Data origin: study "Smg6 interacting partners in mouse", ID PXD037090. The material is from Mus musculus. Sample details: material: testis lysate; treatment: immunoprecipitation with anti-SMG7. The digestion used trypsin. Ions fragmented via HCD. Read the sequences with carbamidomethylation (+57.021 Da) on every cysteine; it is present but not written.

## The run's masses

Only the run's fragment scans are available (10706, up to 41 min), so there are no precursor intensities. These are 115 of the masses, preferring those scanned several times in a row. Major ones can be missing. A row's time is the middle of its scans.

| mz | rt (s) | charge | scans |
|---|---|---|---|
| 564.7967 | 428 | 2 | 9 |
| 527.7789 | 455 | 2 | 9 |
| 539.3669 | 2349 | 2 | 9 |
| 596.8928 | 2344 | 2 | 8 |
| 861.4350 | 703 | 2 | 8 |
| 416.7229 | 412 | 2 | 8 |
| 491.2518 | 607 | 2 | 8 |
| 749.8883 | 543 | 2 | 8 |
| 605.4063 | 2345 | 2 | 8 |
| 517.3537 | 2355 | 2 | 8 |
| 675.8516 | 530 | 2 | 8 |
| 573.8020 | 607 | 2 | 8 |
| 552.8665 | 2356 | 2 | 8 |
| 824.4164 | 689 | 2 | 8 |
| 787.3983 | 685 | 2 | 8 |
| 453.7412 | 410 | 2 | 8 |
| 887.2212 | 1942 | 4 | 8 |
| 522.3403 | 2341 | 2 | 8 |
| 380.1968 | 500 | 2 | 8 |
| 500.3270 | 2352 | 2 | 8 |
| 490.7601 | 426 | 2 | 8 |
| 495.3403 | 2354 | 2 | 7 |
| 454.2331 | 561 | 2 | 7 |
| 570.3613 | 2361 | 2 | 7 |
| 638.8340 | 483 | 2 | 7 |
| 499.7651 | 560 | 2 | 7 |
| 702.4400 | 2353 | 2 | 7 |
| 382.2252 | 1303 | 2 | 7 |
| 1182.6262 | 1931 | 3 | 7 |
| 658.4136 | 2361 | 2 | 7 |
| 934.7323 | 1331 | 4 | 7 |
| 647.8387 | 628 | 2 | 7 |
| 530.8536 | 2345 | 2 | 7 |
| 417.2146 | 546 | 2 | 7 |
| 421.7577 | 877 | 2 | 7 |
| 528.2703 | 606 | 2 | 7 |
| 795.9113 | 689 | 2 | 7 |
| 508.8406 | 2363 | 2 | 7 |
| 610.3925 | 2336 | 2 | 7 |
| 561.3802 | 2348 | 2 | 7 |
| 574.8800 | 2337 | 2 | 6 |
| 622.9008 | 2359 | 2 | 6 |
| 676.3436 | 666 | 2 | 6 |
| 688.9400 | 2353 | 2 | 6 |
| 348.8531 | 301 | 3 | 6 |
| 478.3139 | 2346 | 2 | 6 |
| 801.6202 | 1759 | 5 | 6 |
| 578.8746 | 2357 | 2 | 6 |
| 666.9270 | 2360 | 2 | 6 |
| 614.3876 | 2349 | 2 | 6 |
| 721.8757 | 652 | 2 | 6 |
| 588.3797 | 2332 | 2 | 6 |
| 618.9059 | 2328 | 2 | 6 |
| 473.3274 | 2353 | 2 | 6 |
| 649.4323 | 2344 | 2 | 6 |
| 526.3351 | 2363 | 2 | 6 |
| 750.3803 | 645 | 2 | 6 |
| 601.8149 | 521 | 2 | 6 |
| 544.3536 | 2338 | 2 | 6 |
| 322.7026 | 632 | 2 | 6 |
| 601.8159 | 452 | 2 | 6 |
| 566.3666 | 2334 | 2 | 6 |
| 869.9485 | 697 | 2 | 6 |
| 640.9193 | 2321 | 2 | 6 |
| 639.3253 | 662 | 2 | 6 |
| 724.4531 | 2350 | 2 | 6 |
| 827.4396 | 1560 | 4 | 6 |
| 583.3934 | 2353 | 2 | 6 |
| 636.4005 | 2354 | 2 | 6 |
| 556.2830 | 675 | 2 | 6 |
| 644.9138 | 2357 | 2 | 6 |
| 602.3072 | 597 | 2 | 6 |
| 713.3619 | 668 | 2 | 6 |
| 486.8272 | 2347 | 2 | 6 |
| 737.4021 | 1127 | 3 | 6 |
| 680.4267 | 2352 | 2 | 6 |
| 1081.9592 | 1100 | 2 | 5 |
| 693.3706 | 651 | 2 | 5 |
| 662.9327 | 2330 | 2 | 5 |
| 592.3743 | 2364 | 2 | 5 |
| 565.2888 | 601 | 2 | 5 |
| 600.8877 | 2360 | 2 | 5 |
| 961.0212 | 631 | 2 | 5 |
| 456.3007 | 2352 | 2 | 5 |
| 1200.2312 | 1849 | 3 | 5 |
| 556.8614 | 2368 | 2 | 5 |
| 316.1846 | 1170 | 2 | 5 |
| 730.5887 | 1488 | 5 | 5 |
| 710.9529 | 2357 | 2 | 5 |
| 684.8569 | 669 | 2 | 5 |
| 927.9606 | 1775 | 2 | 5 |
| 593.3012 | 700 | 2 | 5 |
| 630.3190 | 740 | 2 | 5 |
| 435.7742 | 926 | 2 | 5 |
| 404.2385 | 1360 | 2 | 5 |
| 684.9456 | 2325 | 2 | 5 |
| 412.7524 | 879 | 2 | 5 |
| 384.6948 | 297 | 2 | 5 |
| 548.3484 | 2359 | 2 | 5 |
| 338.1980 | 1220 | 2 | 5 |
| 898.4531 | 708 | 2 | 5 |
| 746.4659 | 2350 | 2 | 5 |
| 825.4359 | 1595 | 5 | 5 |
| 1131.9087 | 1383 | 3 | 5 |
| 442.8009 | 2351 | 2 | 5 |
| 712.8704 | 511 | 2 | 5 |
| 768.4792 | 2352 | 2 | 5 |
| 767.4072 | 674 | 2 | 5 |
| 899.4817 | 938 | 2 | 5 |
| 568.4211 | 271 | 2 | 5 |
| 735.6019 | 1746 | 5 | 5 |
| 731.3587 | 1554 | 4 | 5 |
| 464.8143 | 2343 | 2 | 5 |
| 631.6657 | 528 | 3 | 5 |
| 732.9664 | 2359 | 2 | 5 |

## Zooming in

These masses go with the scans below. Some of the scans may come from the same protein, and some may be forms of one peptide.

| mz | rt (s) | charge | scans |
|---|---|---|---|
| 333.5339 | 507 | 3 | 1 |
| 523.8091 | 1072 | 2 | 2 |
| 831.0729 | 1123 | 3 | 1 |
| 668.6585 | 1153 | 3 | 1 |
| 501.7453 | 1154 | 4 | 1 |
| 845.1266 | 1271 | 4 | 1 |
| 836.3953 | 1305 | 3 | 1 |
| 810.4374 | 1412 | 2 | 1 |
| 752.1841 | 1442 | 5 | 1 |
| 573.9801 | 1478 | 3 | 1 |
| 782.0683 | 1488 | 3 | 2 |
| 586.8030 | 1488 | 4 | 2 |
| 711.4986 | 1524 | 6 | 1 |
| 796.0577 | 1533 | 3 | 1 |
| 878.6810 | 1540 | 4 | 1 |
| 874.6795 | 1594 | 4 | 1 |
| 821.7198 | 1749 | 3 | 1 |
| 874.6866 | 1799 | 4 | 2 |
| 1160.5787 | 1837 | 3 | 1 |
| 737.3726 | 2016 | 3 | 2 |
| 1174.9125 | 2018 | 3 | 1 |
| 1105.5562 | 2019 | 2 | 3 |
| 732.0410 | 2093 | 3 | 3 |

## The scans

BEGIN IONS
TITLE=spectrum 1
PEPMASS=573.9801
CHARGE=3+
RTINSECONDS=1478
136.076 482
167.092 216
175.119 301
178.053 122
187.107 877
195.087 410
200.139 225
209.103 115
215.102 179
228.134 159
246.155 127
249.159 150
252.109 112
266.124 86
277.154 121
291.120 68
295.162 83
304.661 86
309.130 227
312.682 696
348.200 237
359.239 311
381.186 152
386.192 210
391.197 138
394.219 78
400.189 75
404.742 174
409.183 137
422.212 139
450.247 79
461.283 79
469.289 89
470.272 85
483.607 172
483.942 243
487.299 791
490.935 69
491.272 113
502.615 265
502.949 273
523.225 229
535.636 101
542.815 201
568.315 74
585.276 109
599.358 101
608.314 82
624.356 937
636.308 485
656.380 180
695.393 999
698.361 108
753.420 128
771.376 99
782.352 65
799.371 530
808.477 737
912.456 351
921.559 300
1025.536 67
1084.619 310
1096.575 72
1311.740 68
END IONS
Assigned peaks:
175.119 y1 +R
246.155 y2 +A
359.239 y3 +L
487.299 y4 +Q
624.356 y5 +H
312.682 y5^2
695.393 y6 +A
348.200 y6^2
808.477 y7 +L
404.742 y7^2
921.559 y8 +I
461.283 y8^2
1084.619 y9 +Y
542.815 y9^2
599.358 y10^2 +I
1311.740 y11 +N
656.380 y11^2
483.607 y12^3 +H
753.420 y13^2 +G
502.615 y13^3
535.636 y14^3 +V
215.102 b2 +DV
409.183 b4 +GH
523.225 b5 +N
636.308 b6 +I
799.371 b7 +Y
400.189 b7^2
912.456 b8 +I
1025.536 b9 +L
1096.575 b10 +A
469.289 y4-H2O
470.272 y4-NH3
782.352 b7-NH3
608.314 b11-H2O^2
187.107 a2
381.186 a4
771.376 a7
167.092 int. GH-CO
195.087 int. GH
200.139 int. NI-CO
209.103 int. AH
228.134 int. NI
249.159 int. IY-CO
252.109 int. HN
266.124 int. HQ
277.154 int. IY
309.130 int. GHN
391.197 int. NIY
422.212 int. GHNI
450.247 int. LAHQ
136.076 imm(Y)
483.942 y12^3 isotope
502.949 y13^3 isotope
Leading candidate: DVGHNIYILAHQLAR
Confidence: firm

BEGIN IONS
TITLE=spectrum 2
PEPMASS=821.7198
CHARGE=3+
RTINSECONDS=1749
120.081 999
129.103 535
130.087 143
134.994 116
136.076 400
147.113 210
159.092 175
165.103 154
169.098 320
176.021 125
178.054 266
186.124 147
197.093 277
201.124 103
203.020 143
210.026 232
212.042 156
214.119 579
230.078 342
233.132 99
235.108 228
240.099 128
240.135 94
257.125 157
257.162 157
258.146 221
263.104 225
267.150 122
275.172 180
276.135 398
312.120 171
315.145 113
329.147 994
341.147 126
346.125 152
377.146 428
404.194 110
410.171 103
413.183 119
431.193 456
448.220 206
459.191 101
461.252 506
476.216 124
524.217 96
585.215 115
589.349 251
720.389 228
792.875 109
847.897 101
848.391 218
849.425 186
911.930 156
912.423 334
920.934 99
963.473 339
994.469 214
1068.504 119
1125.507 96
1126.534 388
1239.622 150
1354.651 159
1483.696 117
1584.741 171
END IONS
Assigned peaks:
147.113 y1 +K
275.172 y2 +Q
461.252 y3 +W
589.349 y4 +K
720.389 y5 +M
849.425 y6 +E
963.473 y7 +N
1126.534 y8 +Y
1239.622 y9 +L
1354.651 y10 +D
1483.696 y11 +E
1584.741 y12 +T
792.875 y12^2
920.934 y14^2 +QQ
994.469 y15^2 +F
1125.507 y17^2 +DF
214.119 b2 +VN
329.147 b3 +D
476.216 b4 +F
129.103 y1-H2O
130.087 y1-NH3
257.162 y2-H2O
258.146 y2-NH3
847.897 y13-H2O^2
848.391 y13-NH3^2
911.930 y14-H2O^2
912.423 y14-NH3^2
197.093 b2-NH3
312.120 b3-NH3
459.191 b4-NH3
186.124 a2
448.220 a4
230.078 int. ND
235.108 int. DF-CO
257.125 int. QQ
263.104 int. DF
276.135 int. FQ
315.145 int. WQ
346.125 int. TED
377.146 int. NDF
404.194 int. FQQ
410.171 int. DFF
524.217 int. NDFF
120.081 imm(F)
136.076 imm(Y)
159.092 imm(W)
Leading candidate: VNDFFQQTEDLYNEMKWQK
Confidence: firm

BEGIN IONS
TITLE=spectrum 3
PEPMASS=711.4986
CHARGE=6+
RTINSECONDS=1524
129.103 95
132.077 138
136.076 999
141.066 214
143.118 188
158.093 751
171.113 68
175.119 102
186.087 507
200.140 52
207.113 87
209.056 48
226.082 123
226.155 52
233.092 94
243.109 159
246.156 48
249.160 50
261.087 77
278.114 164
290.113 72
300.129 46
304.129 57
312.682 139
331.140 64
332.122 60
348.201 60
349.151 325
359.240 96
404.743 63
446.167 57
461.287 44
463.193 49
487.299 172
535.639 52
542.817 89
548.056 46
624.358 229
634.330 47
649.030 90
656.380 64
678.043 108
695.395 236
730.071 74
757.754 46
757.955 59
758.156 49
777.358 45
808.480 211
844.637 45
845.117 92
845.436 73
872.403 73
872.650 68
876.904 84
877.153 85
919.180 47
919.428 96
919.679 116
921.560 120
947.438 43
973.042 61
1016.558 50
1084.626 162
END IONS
Compared with scan 1, this peptide measures about 2544.03 Da heavier. Recurring here: that scan's y7, y7^2, y8, y8^2, y9, y9^2, y11^2 and y14^3.
Assigned peaks:
175.119 y1 +R
246.156 y2 +A
359.240 y3 +L
487.299 y4 +Q
624.358 y5 +H
312.682 y5^2
695.395 y6 +A
348.201 y6^2
808.480 y7 +L
404.743 y7^2
921.560 y8 +I
461.287 y8^2
1084.626 y9 +Y
542.817 y9^2
656.380 y11^2 +NI
535.639 y14^3 +VGH
973.042 y17^2 +PKD
649.030 y17^3
1016.558 y18^2 +S
678.043 y18^3
730.071 y20^3 +GV
186.087 b2 +NA
349.151 b3 +Y
463.193 b4 +N
331.140 b3-H2O
332.122 b3-NH3
446.167 b4-NH3
158.093 a2
143.118 int. GL-CO
171.113 int. GL
226.155 int. PK
243.109 int. NQ
278.114 int. YN
300.129 int. NQG
634.330 int. PKDVGH
136.076 imm(Y)
Leading candidate: NAYNQGLECDHGDEEGGDDGVSPKDVGHNIYILAHQLAR
Confidence: good

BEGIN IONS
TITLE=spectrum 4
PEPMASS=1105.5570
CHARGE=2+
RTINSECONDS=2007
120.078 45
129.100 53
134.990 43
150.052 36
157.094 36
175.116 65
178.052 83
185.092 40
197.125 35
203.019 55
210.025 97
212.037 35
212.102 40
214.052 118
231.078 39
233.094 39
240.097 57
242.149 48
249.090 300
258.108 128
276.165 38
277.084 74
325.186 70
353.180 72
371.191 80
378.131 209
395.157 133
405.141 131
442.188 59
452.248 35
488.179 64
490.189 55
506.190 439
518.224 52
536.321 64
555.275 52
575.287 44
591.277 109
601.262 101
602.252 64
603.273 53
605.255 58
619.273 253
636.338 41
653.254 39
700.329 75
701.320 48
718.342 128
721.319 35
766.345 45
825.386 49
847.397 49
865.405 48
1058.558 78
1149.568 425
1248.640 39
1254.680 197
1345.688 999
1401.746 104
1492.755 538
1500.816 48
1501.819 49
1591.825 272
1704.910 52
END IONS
Assigned peaks:
175.116 y1 +R
276.165 y2 +T
536.321 y4 +FL
825.386 y6 +CE
1149.568 y9 +PNI
575.287 y9^2
1248.640 y10 +V
1345.688 y11 +P
1492.755 y12 +F
1591.825 y13 +V
1704.910 y14 +I
249.090 b2 +TM[+15.9949]
378.131 b3 +E
506.190 b4 +Q
619.273 b5 +I
718.342 b6 +V
865.405 b7 +F
185.092 b2-CH4SO
231.078 b2-H2O
442.188 b4-CH4SO
488.179 b4-H2O
555.275 b5-CH4SO
601.262 b5-H2O
602.252 b5-NH3
700.329 b6-H2O
701.320 b6-NH3
847.397 b7-H2O
591.277 a5
212.102 int. PN
240.097 int. EQ-H2O
242.149 int. QI
258.108 int. EQ
277.084 int. M[+15.9949]E
325.186 int. PNI
353.180 int. EQI-H2O
371.191 int. EQI
405.141 int. M[+15.9949]EQ
518.224 int. M[+15.9949]EQI
120.078 imm(F)
Leading candidate: TM[+15.9949]EQIVFPVPNICEFLTR
Confidence: firm

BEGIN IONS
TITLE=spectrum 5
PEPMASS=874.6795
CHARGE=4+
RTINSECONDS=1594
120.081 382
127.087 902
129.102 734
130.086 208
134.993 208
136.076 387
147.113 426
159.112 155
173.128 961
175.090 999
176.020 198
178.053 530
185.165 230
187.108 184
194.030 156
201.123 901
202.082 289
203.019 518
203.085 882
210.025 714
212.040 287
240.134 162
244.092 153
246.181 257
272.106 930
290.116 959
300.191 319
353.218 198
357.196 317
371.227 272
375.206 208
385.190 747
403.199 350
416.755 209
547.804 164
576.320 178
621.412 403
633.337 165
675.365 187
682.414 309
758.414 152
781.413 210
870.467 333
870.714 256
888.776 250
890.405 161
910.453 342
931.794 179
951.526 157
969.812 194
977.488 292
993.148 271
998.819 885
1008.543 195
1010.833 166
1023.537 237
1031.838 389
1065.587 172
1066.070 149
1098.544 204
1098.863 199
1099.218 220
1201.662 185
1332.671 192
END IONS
Assigned peaks:
147.113 y1 +K
246.181 y2 +V
781.413 y7
910.453 y8 +E
1023.537 y9 +L
576.320 y10^2 +K
1332.671 y23^2
888.776 y23^3
931.794 y24^3 +E
969.812 y25^3 +N
998.819 y26^3 +S
1031.838 y27^3 +V
1098.544 y29^3 +SL
203.085 b2 +AM
290.116 b3 +S
403.199 b4 +L
129.102 y1-H2O
130.086 y1-NH3
1008.543 y17-H2O^2
272.106 b3-H2O
385.190 b4-H2O
175.090 a2
375.206 a4
159.112 int. VS-CO
173.128 int. SL-CO
187.108 int. VS
201.123 int. SL
202.082 int. SN
244.092 int. NE
300.191 int. SLV
353.218 int. EKL-H2O
371.227 int. EKL
Leading candidate: AMSLVSNEGDSEQNEIRNLQEKLESTM[+15.9949]SLVK
Confidence: good

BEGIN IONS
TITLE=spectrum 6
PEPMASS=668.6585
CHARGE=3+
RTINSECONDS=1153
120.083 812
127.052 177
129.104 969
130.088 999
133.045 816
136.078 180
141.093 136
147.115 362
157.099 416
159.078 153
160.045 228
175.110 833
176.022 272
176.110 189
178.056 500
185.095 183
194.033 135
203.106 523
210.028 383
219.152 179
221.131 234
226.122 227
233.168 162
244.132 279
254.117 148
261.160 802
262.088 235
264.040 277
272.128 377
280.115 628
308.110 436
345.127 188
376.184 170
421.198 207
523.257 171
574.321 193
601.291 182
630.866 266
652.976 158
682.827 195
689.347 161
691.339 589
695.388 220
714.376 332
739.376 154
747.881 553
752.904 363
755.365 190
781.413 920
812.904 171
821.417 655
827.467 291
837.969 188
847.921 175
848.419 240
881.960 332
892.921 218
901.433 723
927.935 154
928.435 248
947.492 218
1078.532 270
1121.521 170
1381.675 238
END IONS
Assigned peaks:
147.115 y1 +K
261.160 y2 +N
376.184 y3 +D
523.257 y4 +F
1381.675 y11
691.339 y11^2
747.881 y12^2 +I
821.417 y13^2 +F
901.433 y14^2 +C
601.291 y14^3
203.106 b2 +TT
129.104 y1-H2O
130.088 y1-NH3
244.132 y2-NH3
682.827 y11-NH3^2
812.904 y13-NH3^2
892.921 y14-NH3^2
185.095 b2-H2O
345.127 b3-H2O
175.110 a2
421.198 int. CFI
120.083 imm(F)
133.045 imm(C(cam))
Leading candidate: TTCFICGLERDKFDNK
Confidence: good

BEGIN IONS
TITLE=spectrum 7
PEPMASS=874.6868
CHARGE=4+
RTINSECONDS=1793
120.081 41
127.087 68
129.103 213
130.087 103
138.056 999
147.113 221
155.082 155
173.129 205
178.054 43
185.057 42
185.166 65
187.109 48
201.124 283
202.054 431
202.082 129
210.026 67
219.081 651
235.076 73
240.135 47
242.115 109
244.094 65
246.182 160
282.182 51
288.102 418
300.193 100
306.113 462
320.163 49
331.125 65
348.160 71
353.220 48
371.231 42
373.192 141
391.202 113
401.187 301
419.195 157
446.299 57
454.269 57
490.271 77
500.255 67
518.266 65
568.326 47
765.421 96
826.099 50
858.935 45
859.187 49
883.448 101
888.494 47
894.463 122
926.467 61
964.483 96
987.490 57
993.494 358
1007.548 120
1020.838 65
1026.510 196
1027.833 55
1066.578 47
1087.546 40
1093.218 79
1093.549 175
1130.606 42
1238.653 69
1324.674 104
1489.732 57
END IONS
Assigned peaks:
147.113 y1 +K
246.182 y2 +V
446.299 y4 +SL
765.421 y7 +STM
894.463 y8 +E
1007.548 y9 +L
568.326 y10^2 +K
888.494 y15^2
1066.578 y18^2 +NEI
1130.606 y19^2 +Q
1238.653 y21^2 +SE
826.099 y21^3
1324.674 y23^2 +GD
883.448 y23^3
926.467 y24^3 +E
964.483 y25^3 +N
1489.732 y26^2 +S
993.494 y26^3
1026.510 y27^3 +V
1093.218 y29^3 +SL
219.081 b2 +AM[+15.9949]
306.113 b3 +S
419.195 b4 +L
518.266 b5 +V
129.103 y1-H2O
130.087 y1-NH3
155.082 b2-CH4SO
242.115 b3-CH4SO
288.102 b3-H2O
401.187 b4-H2O
454.269 b5-CH4SO
500.255 b5-H2O
391.202 a4
490.271 a5
173.129 int. SL-CO
187.109 int. VS
201.124 int. SL
202.082 int. SN
235.076 int. M[+15.9949]S
244.094 int. NE
282.182 int. SLV-H2O
300.193 int. SLV
331.125 int. SNE
348.160 int. M[+15.9949]SL
353.220 int. EKL-H2O
371.231 int. EKL
1093.549 y29^3 isotope
Leading candidate: AM[+15.9949]SLVSNEGDSEQNEIRNLQEKLESTMSLVK
Confidence: firm

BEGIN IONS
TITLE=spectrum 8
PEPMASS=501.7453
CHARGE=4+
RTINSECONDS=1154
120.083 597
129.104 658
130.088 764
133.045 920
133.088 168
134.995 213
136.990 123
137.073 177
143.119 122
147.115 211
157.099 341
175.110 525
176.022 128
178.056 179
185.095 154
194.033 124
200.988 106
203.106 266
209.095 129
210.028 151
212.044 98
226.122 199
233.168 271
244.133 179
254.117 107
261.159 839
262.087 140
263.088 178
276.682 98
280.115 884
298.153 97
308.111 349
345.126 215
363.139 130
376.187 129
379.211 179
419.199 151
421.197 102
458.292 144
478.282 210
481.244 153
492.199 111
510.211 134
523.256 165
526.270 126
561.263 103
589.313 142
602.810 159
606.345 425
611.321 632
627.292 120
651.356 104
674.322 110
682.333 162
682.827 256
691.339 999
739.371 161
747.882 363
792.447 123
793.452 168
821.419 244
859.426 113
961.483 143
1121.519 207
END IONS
The same neutral mass as scan 6, at another charge and at about the same time. Shared peaks include scan 6's b2, y1, y2, y3, y4, y11^2, y12^2 and y13^2.
Assigned peaks:
147.115 y1 +K
261.159 y2 +N
376.187 y3 +D
523.256 y4 +F
651.356 y5 +K
526.270 y8^2 +ERD
611.321 y10^2 +GL
691.339 y11^2 +C
747.882 y12^2 +I
821.419 y13^2 +F
203.106 b2 +TT
363.139 b3 +C
510.211 b4 +F
129.104 y1-H2O
130.088 y1-NH3
244.133 y2-NH3
602.810 y10-NH3^2
682.333 y11-H2O^2
682.827 y11-NH3^2
739.371 y12-NH3^2
185.095 b2-H2O
345.126 b3-H2O
492.199 b4-H2O
175.110 a2
262.087 int. TC
280.115 int. CF-CO
308.111 int. CF
421.197 int. CFI
120.083 imm(F)
133.045 imm(C(cam))
Leading candidate: TTCFICGLERDKFDNK
Confidence: good

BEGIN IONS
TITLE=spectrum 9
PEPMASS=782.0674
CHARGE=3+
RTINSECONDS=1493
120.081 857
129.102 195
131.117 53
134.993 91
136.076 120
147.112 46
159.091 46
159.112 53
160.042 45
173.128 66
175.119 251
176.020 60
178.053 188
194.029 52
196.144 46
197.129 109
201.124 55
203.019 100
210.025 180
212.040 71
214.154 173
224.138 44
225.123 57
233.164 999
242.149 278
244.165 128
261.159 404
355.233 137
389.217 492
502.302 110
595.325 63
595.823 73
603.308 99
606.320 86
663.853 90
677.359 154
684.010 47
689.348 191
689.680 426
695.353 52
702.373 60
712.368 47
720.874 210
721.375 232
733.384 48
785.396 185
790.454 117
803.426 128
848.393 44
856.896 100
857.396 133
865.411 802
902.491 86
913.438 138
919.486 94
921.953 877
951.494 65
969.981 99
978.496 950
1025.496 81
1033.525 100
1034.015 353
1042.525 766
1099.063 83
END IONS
Assigned peaks:
175.119 y1 +R
790.454 y6
595.325 y9^2 +NRE
663.853 y10^2 +H
720.874 y11^2 +N
785.396 y12^2 +E
865.411 y13^2 +C
921.953 y14^2 +L
978.496 y15^2 +L
1042.525 y16^2 +Q
695.353 y16^3
1099.063 y17^2 +L
261.159 b2 +FL
389.217 b3 +Q
502.302 b4 +L
712.368 y11-NH3^2
856.896 y13-NH3^2
913.438 y14-NH3^2
969.981 y15-NH3^2
1033.525 y16-H2O^2
1034.015 y16-NH3^2
233.164 a2
214.154 int. LQ-CO
242.149 int. LQ
355.233 int. LQL
120.081 imm(F)
595.823 y9^2 isotope
721.375 y11^2 isotope
857.396 y13-NH3^2 isotope
Leading candidate: FLQLLCENHNRELQNFLR
Confidence: firm

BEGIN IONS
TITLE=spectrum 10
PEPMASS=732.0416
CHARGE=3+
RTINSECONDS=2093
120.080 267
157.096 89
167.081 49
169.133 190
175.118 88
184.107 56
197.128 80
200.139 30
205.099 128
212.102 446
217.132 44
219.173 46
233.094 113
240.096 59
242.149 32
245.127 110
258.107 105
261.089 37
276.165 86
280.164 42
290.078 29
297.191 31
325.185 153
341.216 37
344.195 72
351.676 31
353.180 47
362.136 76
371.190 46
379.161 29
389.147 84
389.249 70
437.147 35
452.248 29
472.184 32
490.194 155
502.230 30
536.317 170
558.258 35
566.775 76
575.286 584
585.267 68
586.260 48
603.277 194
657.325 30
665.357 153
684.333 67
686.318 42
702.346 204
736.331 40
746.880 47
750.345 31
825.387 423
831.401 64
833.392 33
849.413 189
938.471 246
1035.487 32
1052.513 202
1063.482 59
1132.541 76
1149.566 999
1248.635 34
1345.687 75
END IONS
Compared with scan 4, this peptide measures about 16.00 Da lighter. Shared peaks include that scan's y1, y2, y4, y6, y9, y9^2, y10 and y11. Moved by the same mass: scan 4's b2 to 233.094, b3 to 362.136, b4 to 490.194, b5 to 603.277, b6 to 702.346.
Assigned peaks:
175.118 y1 +R
276.165 y2 +T
389.249 y3 +L
536.317 y4 +F
665.357 y5 +E
825.387 y6 +C
938.471 y7 +I
1052.513 y8 +N
1149.566 y9 +P
575.286 y9^2
1248.635 y10 +V
1345.687 y11 +P
746.880 y12^2 +F
233.094 b2 +TM
362.136 b3 +E
490.194 b4 +Q
603.277 b5 +I
702.346 b6 +V
849.413 b7 +F
1035.487 y8-NH3
1132.541 y9-NH3
566.775 y9-NH3^2
472.184 b4-H2O
585.267 b5-H2O
684.333 b6-H2O
831.401 b7-H2O
205.099 a2
169.133 int. PV-CO
184.107 int. PN-CO
197.128 int. PV
212.102 int. PN
217.132 int. FP-CO
240.096 int. EQ-H2O
242.149 int. QI
245.127 int. FP
258.107 int. EQ
261.089 int. ME
290.078 int. CE
325.185 int. PNI
341.216 int. QIV
344.195 int. VFP
353.180 int. EQI-H2O
371.190 int. EQI
389.147 int. MEQ
437.147 int. CEF
502.230 int. MEQI
120.080 imm(F)
Leading candidate: TMEQIVFPVPNICEFLTR
Confidence: firm

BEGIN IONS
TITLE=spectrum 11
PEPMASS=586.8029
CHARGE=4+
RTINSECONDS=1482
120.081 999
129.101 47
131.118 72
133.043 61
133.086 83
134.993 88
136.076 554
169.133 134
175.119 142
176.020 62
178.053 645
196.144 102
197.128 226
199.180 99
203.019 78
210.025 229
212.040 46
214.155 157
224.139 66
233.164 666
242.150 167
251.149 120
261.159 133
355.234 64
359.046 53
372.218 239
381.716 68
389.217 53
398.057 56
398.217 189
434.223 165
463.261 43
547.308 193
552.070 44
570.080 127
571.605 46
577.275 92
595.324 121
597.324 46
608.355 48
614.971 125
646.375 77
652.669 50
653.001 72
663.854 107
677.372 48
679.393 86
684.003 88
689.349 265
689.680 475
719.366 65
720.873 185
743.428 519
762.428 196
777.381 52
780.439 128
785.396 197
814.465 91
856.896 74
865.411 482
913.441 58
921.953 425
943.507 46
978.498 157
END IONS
The same neutral mass as scan 9, in a different charge state and at about the same time. Recurring here: scan 9's y1, y9^2, y10^2, y11^2, y12^2, y13^2, y14^2 and y15^2.
Assigned peaks:
175.119 y1 +R
677.372 y5
595.324 y9^2
663.854 y10^2 +H
720.873 y11^2 +N
785.396 y12^2 +E
865.411 y13^2 +C
577.275 y13^3
921.953 y14^2 +L
614.971 y14^3
978.498 y15^2 +L
652.669 y15^3
261.159 b2 +FL
389.217 b3 +Q
856.896 y13-NH3^2
913.441 y14-NH3^2
233.164 a2
355.234 int. LQL
120.081 imm(F)
133.043 imm(C(cam))
653.001 y15^3 isotope
Leading candidate: FLQLLCENHNRELQNFLR
Confidence: firm
Apparently also in the isolation window: IHFPLATYAPVISAEK/3 at m/z 586.33, with b2 251.149, b3 398.217, y4 434.223, y5 547.308, b5 608.355, y6 646.375, b6 679.393, y7 743.428, b7 780.439, y8 814.465, b8 943.507

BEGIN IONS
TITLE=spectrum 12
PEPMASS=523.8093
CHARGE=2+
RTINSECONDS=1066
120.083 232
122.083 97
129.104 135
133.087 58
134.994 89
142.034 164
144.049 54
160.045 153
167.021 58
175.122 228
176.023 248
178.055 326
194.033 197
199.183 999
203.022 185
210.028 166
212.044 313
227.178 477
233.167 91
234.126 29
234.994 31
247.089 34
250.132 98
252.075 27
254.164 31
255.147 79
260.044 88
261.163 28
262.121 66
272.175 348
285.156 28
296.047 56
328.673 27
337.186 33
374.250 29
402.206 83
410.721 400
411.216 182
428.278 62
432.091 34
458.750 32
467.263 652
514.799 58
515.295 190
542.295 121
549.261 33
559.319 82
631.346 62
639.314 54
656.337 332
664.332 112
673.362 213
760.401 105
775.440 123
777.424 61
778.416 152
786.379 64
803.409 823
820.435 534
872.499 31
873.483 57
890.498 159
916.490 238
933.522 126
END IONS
Assigned peaks:
175.122 y1 +R
272.175 y2 +P
428.278 y3 +R
559.319 y4 +M
673.362 y5 +N
337.186 y5^2
820.435 y6 +F
410.721 y6^2
933.522 y7 +L
467.263 y7^2
227.178 b2 +IL
374.250 b3 +F
775.440 b6 +NMR
872.499 b7 +P
254.164 y2-H2O
255.147 y2-NH3
542.295 y4-NH3
656.337 y5-NH3
328.673 y5-NH3^2
803.409 y6-NH3
402.206 y6-NH3^2
916.490 y7-NH3
458.750 y7-NH3^2
199.183 a2
514.799 p-H2O^2
515.295 p-NH3^2
233.167 int. LF-CO
234.126 int. FN-CO
261.163 int. LF
262.121 int. FN
120.083 imm(F)
Leading candidate: ILFNMRPR
Confidence: good

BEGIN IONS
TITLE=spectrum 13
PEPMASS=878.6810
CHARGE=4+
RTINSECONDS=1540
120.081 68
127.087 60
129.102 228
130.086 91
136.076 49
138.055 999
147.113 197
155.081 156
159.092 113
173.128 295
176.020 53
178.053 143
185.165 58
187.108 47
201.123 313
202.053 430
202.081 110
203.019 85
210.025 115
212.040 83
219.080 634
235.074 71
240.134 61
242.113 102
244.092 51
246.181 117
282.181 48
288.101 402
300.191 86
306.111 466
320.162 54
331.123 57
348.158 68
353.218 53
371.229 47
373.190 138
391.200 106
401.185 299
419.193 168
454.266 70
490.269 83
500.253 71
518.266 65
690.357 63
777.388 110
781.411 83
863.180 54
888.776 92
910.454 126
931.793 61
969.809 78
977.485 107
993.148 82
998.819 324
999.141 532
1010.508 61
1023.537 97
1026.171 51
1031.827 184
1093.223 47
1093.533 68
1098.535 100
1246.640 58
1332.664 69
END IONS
Against scan 7, this peptide measures about 15.98 Da heavier. The peaks in common include that scan's b2, b3, b4, b5, y1 and y2. Moved by the same mass, divided by the ion's charge: that scan's y7 to 781.411, y8 to 910.454, y9 to 1023.537, y21^2 to 1246.640, y23^2 to 1332.664.
Assigned peaks:
147.113 y1 +K
246.181 y2 +V
781.411 y7
910.454 y8 +E
1023.537 y9 +L
1246.640 y21^2
1332.664 y23^2 +GD
888.776 y23^3
931.793 y24^3 +E
969.809 y25^3 +N
998.819 y26^3 +S
1031.827 y27^3 +V
1098.535 y29^3 +SL
219.080 b2 +AM[+15.9949]
306.111 b3 +S
419.193 b4 +L
518.266 b5 +V
129.102 y1-H2O
130.086 y1-NH3
155.081 b2-CH4SO
242.113 b3-CH4SO
288.101 b3-H2O
401.185 b4-H2O
454.266 b5-CH4SO
500.253 b5-H2O
391.200 a4
490.269 a5
173.128 int. SL-CO
187.108 int. VS
201.123 int. SL
202.081 int. SN
235.074 int. M[+15.9949]S
244.092 int. NE
282.181 int. SLV-H2O
300.191 int. SLV
331.123 int. SNE
348.158 int. M[+15.9949]SL
353.218 int. EKL-H2O
371.229 int. EKL
Leading candidate: AM[+15.9949]SLVSNEGDSEQNEIRNLQEKLESTM[+15.9949]SLVK
Confidence: good

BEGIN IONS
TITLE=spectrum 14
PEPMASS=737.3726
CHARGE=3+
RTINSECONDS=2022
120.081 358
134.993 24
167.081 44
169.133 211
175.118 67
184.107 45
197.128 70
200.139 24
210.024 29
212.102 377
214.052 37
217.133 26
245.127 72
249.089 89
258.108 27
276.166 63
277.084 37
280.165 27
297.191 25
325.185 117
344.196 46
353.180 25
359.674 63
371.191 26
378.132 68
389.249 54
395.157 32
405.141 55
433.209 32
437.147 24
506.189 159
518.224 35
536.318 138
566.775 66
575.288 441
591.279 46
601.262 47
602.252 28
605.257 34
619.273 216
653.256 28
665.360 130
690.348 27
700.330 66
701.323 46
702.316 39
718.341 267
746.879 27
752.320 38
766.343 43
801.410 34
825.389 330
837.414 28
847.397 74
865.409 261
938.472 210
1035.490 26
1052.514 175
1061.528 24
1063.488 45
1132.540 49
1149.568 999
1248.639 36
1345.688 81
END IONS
The same neutral mass as scan 4, in a different charge state and at about the same time. Recurring here: scan 4's y1, y2, y4, y6, y9, y9^2, y10 and y11.
Assigned peaks:
175.118 y1 +R
276.166 y2 +T
389.249 y3 +L
536.318 y4 +F
665.360 y5 +E
825.389 y6 +C
938.472 y7 +I
1052.514 y8 +N
1149.568 y9 +P
575.288 y9^2
1248.639 y10 +V
1345.688 y11 +P
746.879 y12^2 +F
249.089 b2 +TM[+15.9949]
378.132 b3 +E
506.189 b4 +Q
619.273 b5 +I
718.341 b6 +V
865.409 b7 +F
1061.528 b9 +PV
1035.490 y8-NH3
1132.540 y9-NH3
566.775 y9-NH3^2
601.262 b5-H2O
602.252 b5-NH3
700.330 b6-H2O
801.410 b7-CH4SO
847.397 b7-H2O
591.279 a5
690.348 a6
837.414 a7
169.133 int. PV-CO
184.107 int. PN-CO
197.128 int. PV
212.102 int. PN
217.133 int. FP-CO
245.127 int. FP
258.108 int. EQ
277.084 int. M[+15.9949]E
325.185 int. PNI
344.196 int. VFP
353.180 int. EQI-H2O
371.191 int. EQI
405.141 int. M[+15.9949]EQ
437.147 int. CEF
518.224 int. M[+15.9949]EQI
120.081 imm(F)
Leading candidate: TM[+15.9949]EQIVFPVPNICEFLTR
Confidence: firm

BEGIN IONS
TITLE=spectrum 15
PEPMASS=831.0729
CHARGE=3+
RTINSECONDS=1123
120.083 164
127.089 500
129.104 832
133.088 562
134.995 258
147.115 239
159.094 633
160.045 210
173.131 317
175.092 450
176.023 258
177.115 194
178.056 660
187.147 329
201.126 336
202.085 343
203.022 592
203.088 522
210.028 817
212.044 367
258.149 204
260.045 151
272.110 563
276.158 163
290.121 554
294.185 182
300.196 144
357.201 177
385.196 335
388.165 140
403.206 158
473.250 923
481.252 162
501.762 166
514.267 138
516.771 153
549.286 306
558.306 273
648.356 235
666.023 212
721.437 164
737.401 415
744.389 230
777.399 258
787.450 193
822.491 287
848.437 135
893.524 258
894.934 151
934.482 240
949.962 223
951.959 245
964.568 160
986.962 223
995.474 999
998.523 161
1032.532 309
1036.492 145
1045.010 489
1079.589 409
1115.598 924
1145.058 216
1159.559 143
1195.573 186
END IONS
Relative to scan 5, this peptide measures about 1004.49 Da lighter. Shared peaks include scan 5's b2, b3, b4 and y1.
Assigned peaks:
147.115 y1 +K
276.158 y2 +E
787.450 y6
744.389 y12^2
894.934 y15^2 +EGD
951.959 y16^2 +N
995.474 y17^2 +S
1045.010 y18^2 +V
1145.058 y20^2 +SL
203.088 b2 +AM
290.121 b3 +S
403.206 b4 +L
129.104 y1-H2O
258.149 y2-H2O
986.962 y17-NH3^2
1036.492 y18-NH3^2
272.110 b3-H2O
385.196 b4-H2O
175.092 a2
300.196 int. SLV
Leading candidate: AMSLVSNEGDSEQNEIRNLQEK
Confidence: good

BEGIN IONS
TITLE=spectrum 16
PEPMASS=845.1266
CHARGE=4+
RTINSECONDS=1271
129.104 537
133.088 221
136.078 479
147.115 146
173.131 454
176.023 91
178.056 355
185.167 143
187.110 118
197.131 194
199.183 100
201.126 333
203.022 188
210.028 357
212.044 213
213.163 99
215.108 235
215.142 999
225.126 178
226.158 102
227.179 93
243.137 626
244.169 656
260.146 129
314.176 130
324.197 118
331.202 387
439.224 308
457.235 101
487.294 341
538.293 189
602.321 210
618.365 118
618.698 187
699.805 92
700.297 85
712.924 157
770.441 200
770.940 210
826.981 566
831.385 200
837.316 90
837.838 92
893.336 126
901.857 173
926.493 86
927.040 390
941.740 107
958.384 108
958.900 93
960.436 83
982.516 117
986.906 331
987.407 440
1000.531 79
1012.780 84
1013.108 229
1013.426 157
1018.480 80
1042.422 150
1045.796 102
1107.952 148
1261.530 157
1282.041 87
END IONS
Assigned peaks:
147.115 y1 +K
244.169 y2 +P
331.202 y3 +S
487.294 y5 +GV
602.321 y6 +D
831.385 y9 +GGD
960.436 y10 +E
1261.530 y13 +GDE
699.805 y14^2 +H
837.316 y16^2 +CD
901.857 y17^2 +E
958.384 y18^2 +L
986.906 y19^2 +G
1107.952 y21^2 +NQ
1282.041 y24^2 +NAY
1012.780 y28^3
1045.796 y29^3 +V
243.137 b2 +EL
457.235 b4 +VD
1000.531 b9
129.104 y1-H2O
226.158 y2-H2O
314.176 y3-NH3
893.336 y17-NH3^2
1042.422 y20-NH3^2
225.126 b2-H2O
324.197 b3-H2O
439.224 b4-H2O
538.293 b5-H2O
982.516 b9-H2O
215.142 a2
185.167 int. LV-CO
187.110 int. VS
213.163 int. LV
260.146 int. MK
136.078 imm(Y)
987.407 y19^2 isotope
1013.108 y28^3 isotope
Leading candidate: ELVDVMKNAYNQGLECDHGDEEGGDDGVSPK
Confidence: firm

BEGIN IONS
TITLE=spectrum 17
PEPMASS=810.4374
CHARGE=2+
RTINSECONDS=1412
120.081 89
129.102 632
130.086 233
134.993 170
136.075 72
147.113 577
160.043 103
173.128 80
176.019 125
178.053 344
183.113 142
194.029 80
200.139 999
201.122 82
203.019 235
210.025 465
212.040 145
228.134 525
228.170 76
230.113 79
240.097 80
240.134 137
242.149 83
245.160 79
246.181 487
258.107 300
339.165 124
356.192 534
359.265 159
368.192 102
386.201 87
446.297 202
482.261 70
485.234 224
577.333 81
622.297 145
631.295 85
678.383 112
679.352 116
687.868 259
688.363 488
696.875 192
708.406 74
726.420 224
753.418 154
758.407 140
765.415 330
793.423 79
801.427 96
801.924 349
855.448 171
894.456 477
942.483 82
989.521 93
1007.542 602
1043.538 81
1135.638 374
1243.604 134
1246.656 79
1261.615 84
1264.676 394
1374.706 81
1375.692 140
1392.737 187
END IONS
Relative to scan 7, the neutral mass is about 1875.86 Da lighter. The peaks in common include scan 7's y1, y2, y4, y7, y8 and y9.
Assigned peaks:
147.113 y1 +K
246.181 y2 +V
359.265 y3 +L
446.297 y4 +S
577.333 y5 +M
678.383 y6 +T
765.415 y7 +S
894.456 y8 +E
1007.542 y9 +L
1135.638 y10 +K
1264.676 y11 +E
1392.737 y12 +Q
696.875 y12^2
753.418 y13^2 +L
228.134 b2 +NL
356.192 b3 +Q
485.234 b4 +E
726.420 b6 +KL
855.448 b7 +E
942.483 b8 +S
1043.538 b9 +T
1261.615 b11 +MS
1374.706 b12 +L
129.102 y1-H2O
130.086 y1-NH3
228.170 y2-H2O
989.521 y9-H2O
1246.656 y11-H2O
687.868 y12-H2O^2
688.363 y12-NH3^2
339.165 b3-NH3
708.406 b6-H2O
1243.604 b11-H2O
622.297 b11-H2O^2
200.139 a2
801.427 p-H2O^2
801.924 p-NH3^2
173.128 int. SL-CO
183.113 int. SL-H2O
201.122 int. SL
230.113 int. QE-CO
240.097 int. QE-H2O
242.149 int. LQ
258.107 int. QE
368.192 int. QEK-H2O
386.201 int. QEK
Leading candidate: NLQEKLESTMSLVK
Confidence: firm

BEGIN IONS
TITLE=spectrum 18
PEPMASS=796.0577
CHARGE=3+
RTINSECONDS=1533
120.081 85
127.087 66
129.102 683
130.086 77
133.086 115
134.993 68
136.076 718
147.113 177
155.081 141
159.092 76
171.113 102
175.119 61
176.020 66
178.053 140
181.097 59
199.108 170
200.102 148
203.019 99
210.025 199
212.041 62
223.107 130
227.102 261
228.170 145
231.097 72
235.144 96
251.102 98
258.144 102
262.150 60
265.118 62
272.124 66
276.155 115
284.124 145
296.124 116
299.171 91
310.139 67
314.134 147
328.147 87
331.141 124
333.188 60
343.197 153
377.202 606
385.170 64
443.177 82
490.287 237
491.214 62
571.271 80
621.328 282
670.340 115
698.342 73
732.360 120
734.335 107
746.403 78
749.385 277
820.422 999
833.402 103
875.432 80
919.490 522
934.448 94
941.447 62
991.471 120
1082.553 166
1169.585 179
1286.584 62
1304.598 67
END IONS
Assigned peaks:
147.113 y1 +K
276.155 y2 +E
377.202 y3 +T
490.287 y4 +I
621.328 y5 +M
749.385 y6 +Q
820.422 y7 +A
919.490 y8 +V
1082.553 y9 +Y
1169.585 y10 +S
698.342 y12^2 +PE
228.170 b2 +VK
343.197 b3 +D
670.340 b6 +PTE
833.402 b7 +Y
934.448 b8 +T
991.471 b9 +G
1304.598 b12 +PES
734.335 b13^2 +Y
129.102 y1-H2O
130.086 y1-NH3
258.144 y2-H2O
732.360 y6-NH3
262.150 b5-H2O^2
1286.584 b12-H2O
127.087 int. GP-CO
155.081 int. GP
171.113 int. VA
181.097 int. PT-H2O
199.108 int. PT
200.102 int. AQ
223.107 int. SY-CO
227.102 int. PE
231.097 int. TE
251.102 int. SY
265.118 int. YT
284.124 int. GPE
296.124 int. DPT-H2O
299.171 int. VAQ
314.134 int. DPT
331.141 int. AQM
385.170 int. TGPE
443.177 int. DPTE
491.214 int. PTEY
136.076 imm(Y)
Leading candidate: VKDPTEYTGPESYVAQMITEK
Confidence: firm

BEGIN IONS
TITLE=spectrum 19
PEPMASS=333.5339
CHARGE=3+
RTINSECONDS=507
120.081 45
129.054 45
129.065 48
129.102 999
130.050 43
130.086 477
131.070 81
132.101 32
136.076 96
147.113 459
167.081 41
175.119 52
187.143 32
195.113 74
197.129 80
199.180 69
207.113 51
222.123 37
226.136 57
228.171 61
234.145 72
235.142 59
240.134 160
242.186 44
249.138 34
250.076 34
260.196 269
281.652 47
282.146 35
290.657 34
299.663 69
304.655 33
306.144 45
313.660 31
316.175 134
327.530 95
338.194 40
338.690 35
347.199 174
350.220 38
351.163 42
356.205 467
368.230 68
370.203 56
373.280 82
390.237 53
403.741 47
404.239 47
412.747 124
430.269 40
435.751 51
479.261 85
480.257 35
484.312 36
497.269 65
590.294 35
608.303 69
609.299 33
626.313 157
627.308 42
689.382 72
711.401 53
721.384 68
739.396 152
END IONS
Assigned peaks:
147.113 y1 +K
260.196 y2 +L
373.280 y3 +I
187.143 y3^2
240.134 b2 +[-17.0265]-QK
368.230 b3 +K
497.269 b4 +E
249.138 b4^2
626.313 b5 +E
313.660 b5^2
739.396 b6 +I
370.203 b6^2
129.102 y1-H2O
130.086 y1-NH3
242.186 y2-H2O
484.312 y4-H2O
222.123 b2-H2O
350.220 b3-H2O
479.261 b4-H2O
608.303 b5-H2O
304.655 b5-H2O^2
721.384 b6-H2O
711.401 a6
327.530 p-H2O^3
Leading candidate: [-17.0265]-QKKEEILK
Confidence: firm

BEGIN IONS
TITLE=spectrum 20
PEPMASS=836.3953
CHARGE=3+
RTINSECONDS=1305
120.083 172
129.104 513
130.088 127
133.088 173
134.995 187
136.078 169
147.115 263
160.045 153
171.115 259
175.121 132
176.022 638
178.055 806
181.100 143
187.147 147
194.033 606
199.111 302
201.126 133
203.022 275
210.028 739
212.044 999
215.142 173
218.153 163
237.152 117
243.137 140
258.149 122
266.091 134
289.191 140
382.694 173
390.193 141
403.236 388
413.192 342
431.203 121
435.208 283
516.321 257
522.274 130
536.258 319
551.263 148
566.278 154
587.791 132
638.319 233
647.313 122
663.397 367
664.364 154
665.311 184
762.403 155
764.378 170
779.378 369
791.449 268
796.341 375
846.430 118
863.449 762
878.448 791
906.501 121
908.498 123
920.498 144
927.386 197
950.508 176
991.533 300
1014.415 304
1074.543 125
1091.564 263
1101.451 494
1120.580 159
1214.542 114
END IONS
Assigned peaks:
147.115 y1 +K
435.208 y3 +CQ
536.258 y4 +T
796.341 y6 +ME
927.386 y7 +M
1014.415 y8 +S
1101.451 y9 +S
1214.542 y10 +L
199.111 b2 +TP
764.378 b8
382.694 b8^2
863.449 b9 +V
129.104 y1-H2O
130.088 y1-NH3
258.149 y2-NH3
181.100 b2-H2O
522.274 b11-H2O^2
587.791 b12-H2O^2
638.319 b13-H2O^2
171.115 a2
431.203 int. PTMT
Leading candidate: TPVTGNHGVPTMTLSSMMETCQK
Confidence: good

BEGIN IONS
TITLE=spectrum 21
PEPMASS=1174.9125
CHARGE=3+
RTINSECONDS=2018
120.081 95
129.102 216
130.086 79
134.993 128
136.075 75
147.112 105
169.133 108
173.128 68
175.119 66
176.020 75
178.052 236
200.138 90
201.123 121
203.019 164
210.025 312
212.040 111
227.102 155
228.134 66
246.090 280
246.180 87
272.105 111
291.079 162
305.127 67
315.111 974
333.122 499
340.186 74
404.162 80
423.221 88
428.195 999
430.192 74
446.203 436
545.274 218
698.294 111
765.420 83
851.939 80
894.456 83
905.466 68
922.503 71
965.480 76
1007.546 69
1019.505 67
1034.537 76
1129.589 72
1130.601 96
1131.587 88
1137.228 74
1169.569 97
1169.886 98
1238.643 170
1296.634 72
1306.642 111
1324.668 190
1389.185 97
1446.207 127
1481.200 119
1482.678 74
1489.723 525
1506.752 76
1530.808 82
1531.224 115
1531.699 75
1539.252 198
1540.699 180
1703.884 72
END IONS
Assigned peaks:
147.112 y1 +K
246.180 y2 +V
765.420 y7
894.456 y8 +E
1007.546 y9 +L
1130.601 y19^2
1238.643 y21^2 +SE
1324.668 y23^2 +GD
1389.185 y24^2 +E
1446.207 y25^2 +N
1489.723 y26^2 +S
1539.252 y27^2 +V
246.090 b2 +[+43.0058]-AM
333.122 b3 +S
446.203 b4 +L
545.274 b5 +V
129.102 y1-H2O
130.086 y1-NH3
1481.200 y26-NH3^2
315.111 b3-H2O
428.195 b4-H2O
305.127 a3
173.128 int. SL-CO
200.138 int. NL-CO
201.123 int. SL
228.134 int. NL
430.192 int. VSNE
Leading candidate: [+43.0058]-AMSLVSNEGDSEQNEIRNLQEKLESTMSLVK
Confidence: tentative

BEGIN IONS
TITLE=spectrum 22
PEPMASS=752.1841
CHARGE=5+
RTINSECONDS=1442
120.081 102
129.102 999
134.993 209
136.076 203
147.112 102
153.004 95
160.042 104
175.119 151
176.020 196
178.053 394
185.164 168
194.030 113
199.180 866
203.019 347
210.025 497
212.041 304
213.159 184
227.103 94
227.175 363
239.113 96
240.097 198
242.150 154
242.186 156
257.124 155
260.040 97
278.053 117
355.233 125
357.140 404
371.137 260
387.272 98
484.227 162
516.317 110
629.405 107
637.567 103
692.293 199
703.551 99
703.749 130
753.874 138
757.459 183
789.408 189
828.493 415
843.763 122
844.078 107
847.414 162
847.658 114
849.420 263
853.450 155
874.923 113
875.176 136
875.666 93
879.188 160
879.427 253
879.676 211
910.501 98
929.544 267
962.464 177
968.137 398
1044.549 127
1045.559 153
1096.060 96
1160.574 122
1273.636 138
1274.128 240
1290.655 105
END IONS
Assigned peaks:
175.119 y1 +R
387.272 y3 +IV
516.317 y4 +E
629.405 y5 +I
757.459 y6 +Q
828.493 y7 +A
929.544 y8 +T
789.408 y13^2
853.450 y14^2 +K
1096.060 y19^2
1160.574 y20^2 +E
1273.636 y22^2 +PE
849.420 y22^3
968.137 y26^3
227.175 b2 +LL
355.233 b3 +Q
199.180 a2
357.140 int. PGSD
136.076 imm(Y)
1274.128 y22^2 isotope
Leading candidate: LLQQMLKPGSDPEEGDEALKYYANHTAQIEIVR
Confidence: good

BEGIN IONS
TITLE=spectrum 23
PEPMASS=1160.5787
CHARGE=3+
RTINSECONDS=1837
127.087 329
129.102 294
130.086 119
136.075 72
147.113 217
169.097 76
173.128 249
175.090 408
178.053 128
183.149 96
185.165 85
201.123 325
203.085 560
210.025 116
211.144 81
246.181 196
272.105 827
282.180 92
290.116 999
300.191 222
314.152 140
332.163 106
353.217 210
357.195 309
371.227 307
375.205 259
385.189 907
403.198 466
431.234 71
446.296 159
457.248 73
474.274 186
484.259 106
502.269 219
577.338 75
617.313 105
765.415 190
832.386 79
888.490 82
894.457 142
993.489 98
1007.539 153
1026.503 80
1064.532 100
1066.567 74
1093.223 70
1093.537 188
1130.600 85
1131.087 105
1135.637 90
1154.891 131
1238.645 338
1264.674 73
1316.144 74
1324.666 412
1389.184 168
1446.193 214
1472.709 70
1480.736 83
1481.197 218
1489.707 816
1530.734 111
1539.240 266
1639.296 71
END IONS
Against scan 5, this peptide measures about 15.97 Da lighter. The peaks in common include that scan's b2, b3, b4, y1 and y2. Shifted by that mass, divided by the ion's charge: that scan's y23^2 to 1324.666.
Assigned peaks:
147.113 y1 +K
246.181 y2 +V
446.296 y4 +SL
577.338 y5 +M
765.415 y7 +ST
894.457 y8 +E
1007.539 y9 +L
1135.637 y10 +K
1264.674 y11 +E
888.490 y15^2
1066.567 y18^2 +NEI
1130.600 y19^2 +Q
1238.645 y21^2 +SE
1324.666 y23^2 +GD
1389.184 y24^2 +E
1446.193 y25^2 +N
1489.707 y26^2 +S
1539.240 y27^2 +V
1639.296 y29^2 +SL
203.085 b2 +AM
290.116 b3 +S
403.198 b4 +L
502.269 b5 +V
832.386 b8 +SNE
129.102 y1-H2O
130.086 y1-NH3
1316.144 y23-NH3^2
1480.736 y26-H2O^2
1481.197 y26-NH3^2
1530.734 y27-NH3^2
272.105 b3-H2O
385.189 b4-H2O
484.259 b5-H2O
175.090 a2
375.205 a4
474.274 a5
1154.891 p-NH3^3
173.128 int. SL-CO
201.123 int. SL
282.180 int. SLV-H2O
300.191 int. SLV
314.152 int. MSL-H2O
332.163 int. MSL
353.217 int. EKL-H2O
371.227 int. EKL
431.234 int. MSLV
Leading candidate: AMSLVSNEGDSEQNEIRNLQEKLESTMSLVK
Confidence: firm

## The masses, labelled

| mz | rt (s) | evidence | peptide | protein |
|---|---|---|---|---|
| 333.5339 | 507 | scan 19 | [-17.0265]-QKKEEILK | Itpr2 (or a close relative) |
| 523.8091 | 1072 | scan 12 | ILFNMRPR | Itpr2 |
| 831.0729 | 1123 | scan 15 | AMSLVSNEGDSEQNEIRNLQEK | Itpr2 |
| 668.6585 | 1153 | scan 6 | TTCFICGLERDKFDNK | Itpr2 (or a close relative) |
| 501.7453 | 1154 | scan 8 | TTCFICGLERDKFDNK | Itpr2 (or a close relative) |
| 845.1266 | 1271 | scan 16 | ELVDVMKNAYNQGLECDHGDEEGGDDGVSPK | Itpr2 |
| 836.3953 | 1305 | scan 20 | TPVTGNHGVPTMTLSSMMETCQK | Itpr2 |
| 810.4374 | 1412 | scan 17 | NLQEKLESTMSLVK | Itpr2 |
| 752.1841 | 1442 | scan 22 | LLQQMLKPGSDPEEGDEALKYYANHTAQIEIVR | Itpr2 |
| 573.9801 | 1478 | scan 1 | DVGHNIYILAHQLAR | Itpr2 |
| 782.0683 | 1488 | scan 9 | FLQLLCENHNRELQNFLR | Itpr2 |
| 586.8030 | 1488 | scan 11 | FLQLLCENHNRELQNFLR | Itpr2 |
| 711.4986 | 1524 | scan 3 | NAYNQGLECDHGDEEGGDDGVSPKDVGHNIYILAHQLAR | Itpr2 |
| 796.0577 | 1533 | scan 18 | VKDPTEYTGPESYVAQMITEK | Itpr2 |
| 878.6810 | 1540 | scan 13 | AM[+15.9949]SLVSNEGDSEQNEIRNLQEKLESTM[+15.9949]SLVK | Itpr2 |
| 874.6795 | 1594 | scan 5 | AMSLVSNEGDSEQNEIRNLQEKLESTM[+15.9949]SLVK | Itpr2 |
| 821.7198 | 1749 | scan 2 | VNDFFQQTEDLYNEMKWQK | Itpr2 |
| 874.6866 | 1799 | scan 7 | AM[+15.9949]SLVSNEGDSEQNEIRNLQEKLESTMSLVK | Itpr2 |
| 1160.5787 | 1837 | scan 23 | AMSLVSNEGDSEQNEIRNLQEKLESTMSLVK | Itpr2 |
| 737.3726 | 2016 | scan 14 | TM[+15.9949]EQIVFPVPNICEFLTR | Itpr2 |
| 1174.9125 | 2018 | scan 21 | [+43.0058]-AMSLVSNEGDSEQNEIRNLQEKLESTMSLVK (only a guess) | Itpr2, if the peptide is right |
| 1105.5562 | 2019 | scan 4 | TM[+15.9949]EQIVFPVPNICEFLTR | Itpr2 |
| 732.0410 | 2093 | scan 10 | TMEQIVFPVPNICEFLTR | Itpr2 |

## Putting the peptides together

- Scans 1, 2, 3, 4, 5, 6, 7, 8, 9, 10, 11, 12, 13, 14, 15, 16, 17, 18, 19, 20, 22 and 23: 15 peptides of Inositol 1,4,5-trisphosphate-gated calcium channel ITPR2 (Itpr2, Q9Z329). These scans cover residues 1924-1941, 2064-2117, 2121-2153, 2157-2174, 2193-2211, 2432-2454, 2552-2575, 2601-2621 and 2631-2661 of its 2701 residues. 2 of the peptides could also come from a close relative. Scan 21 may belong here too.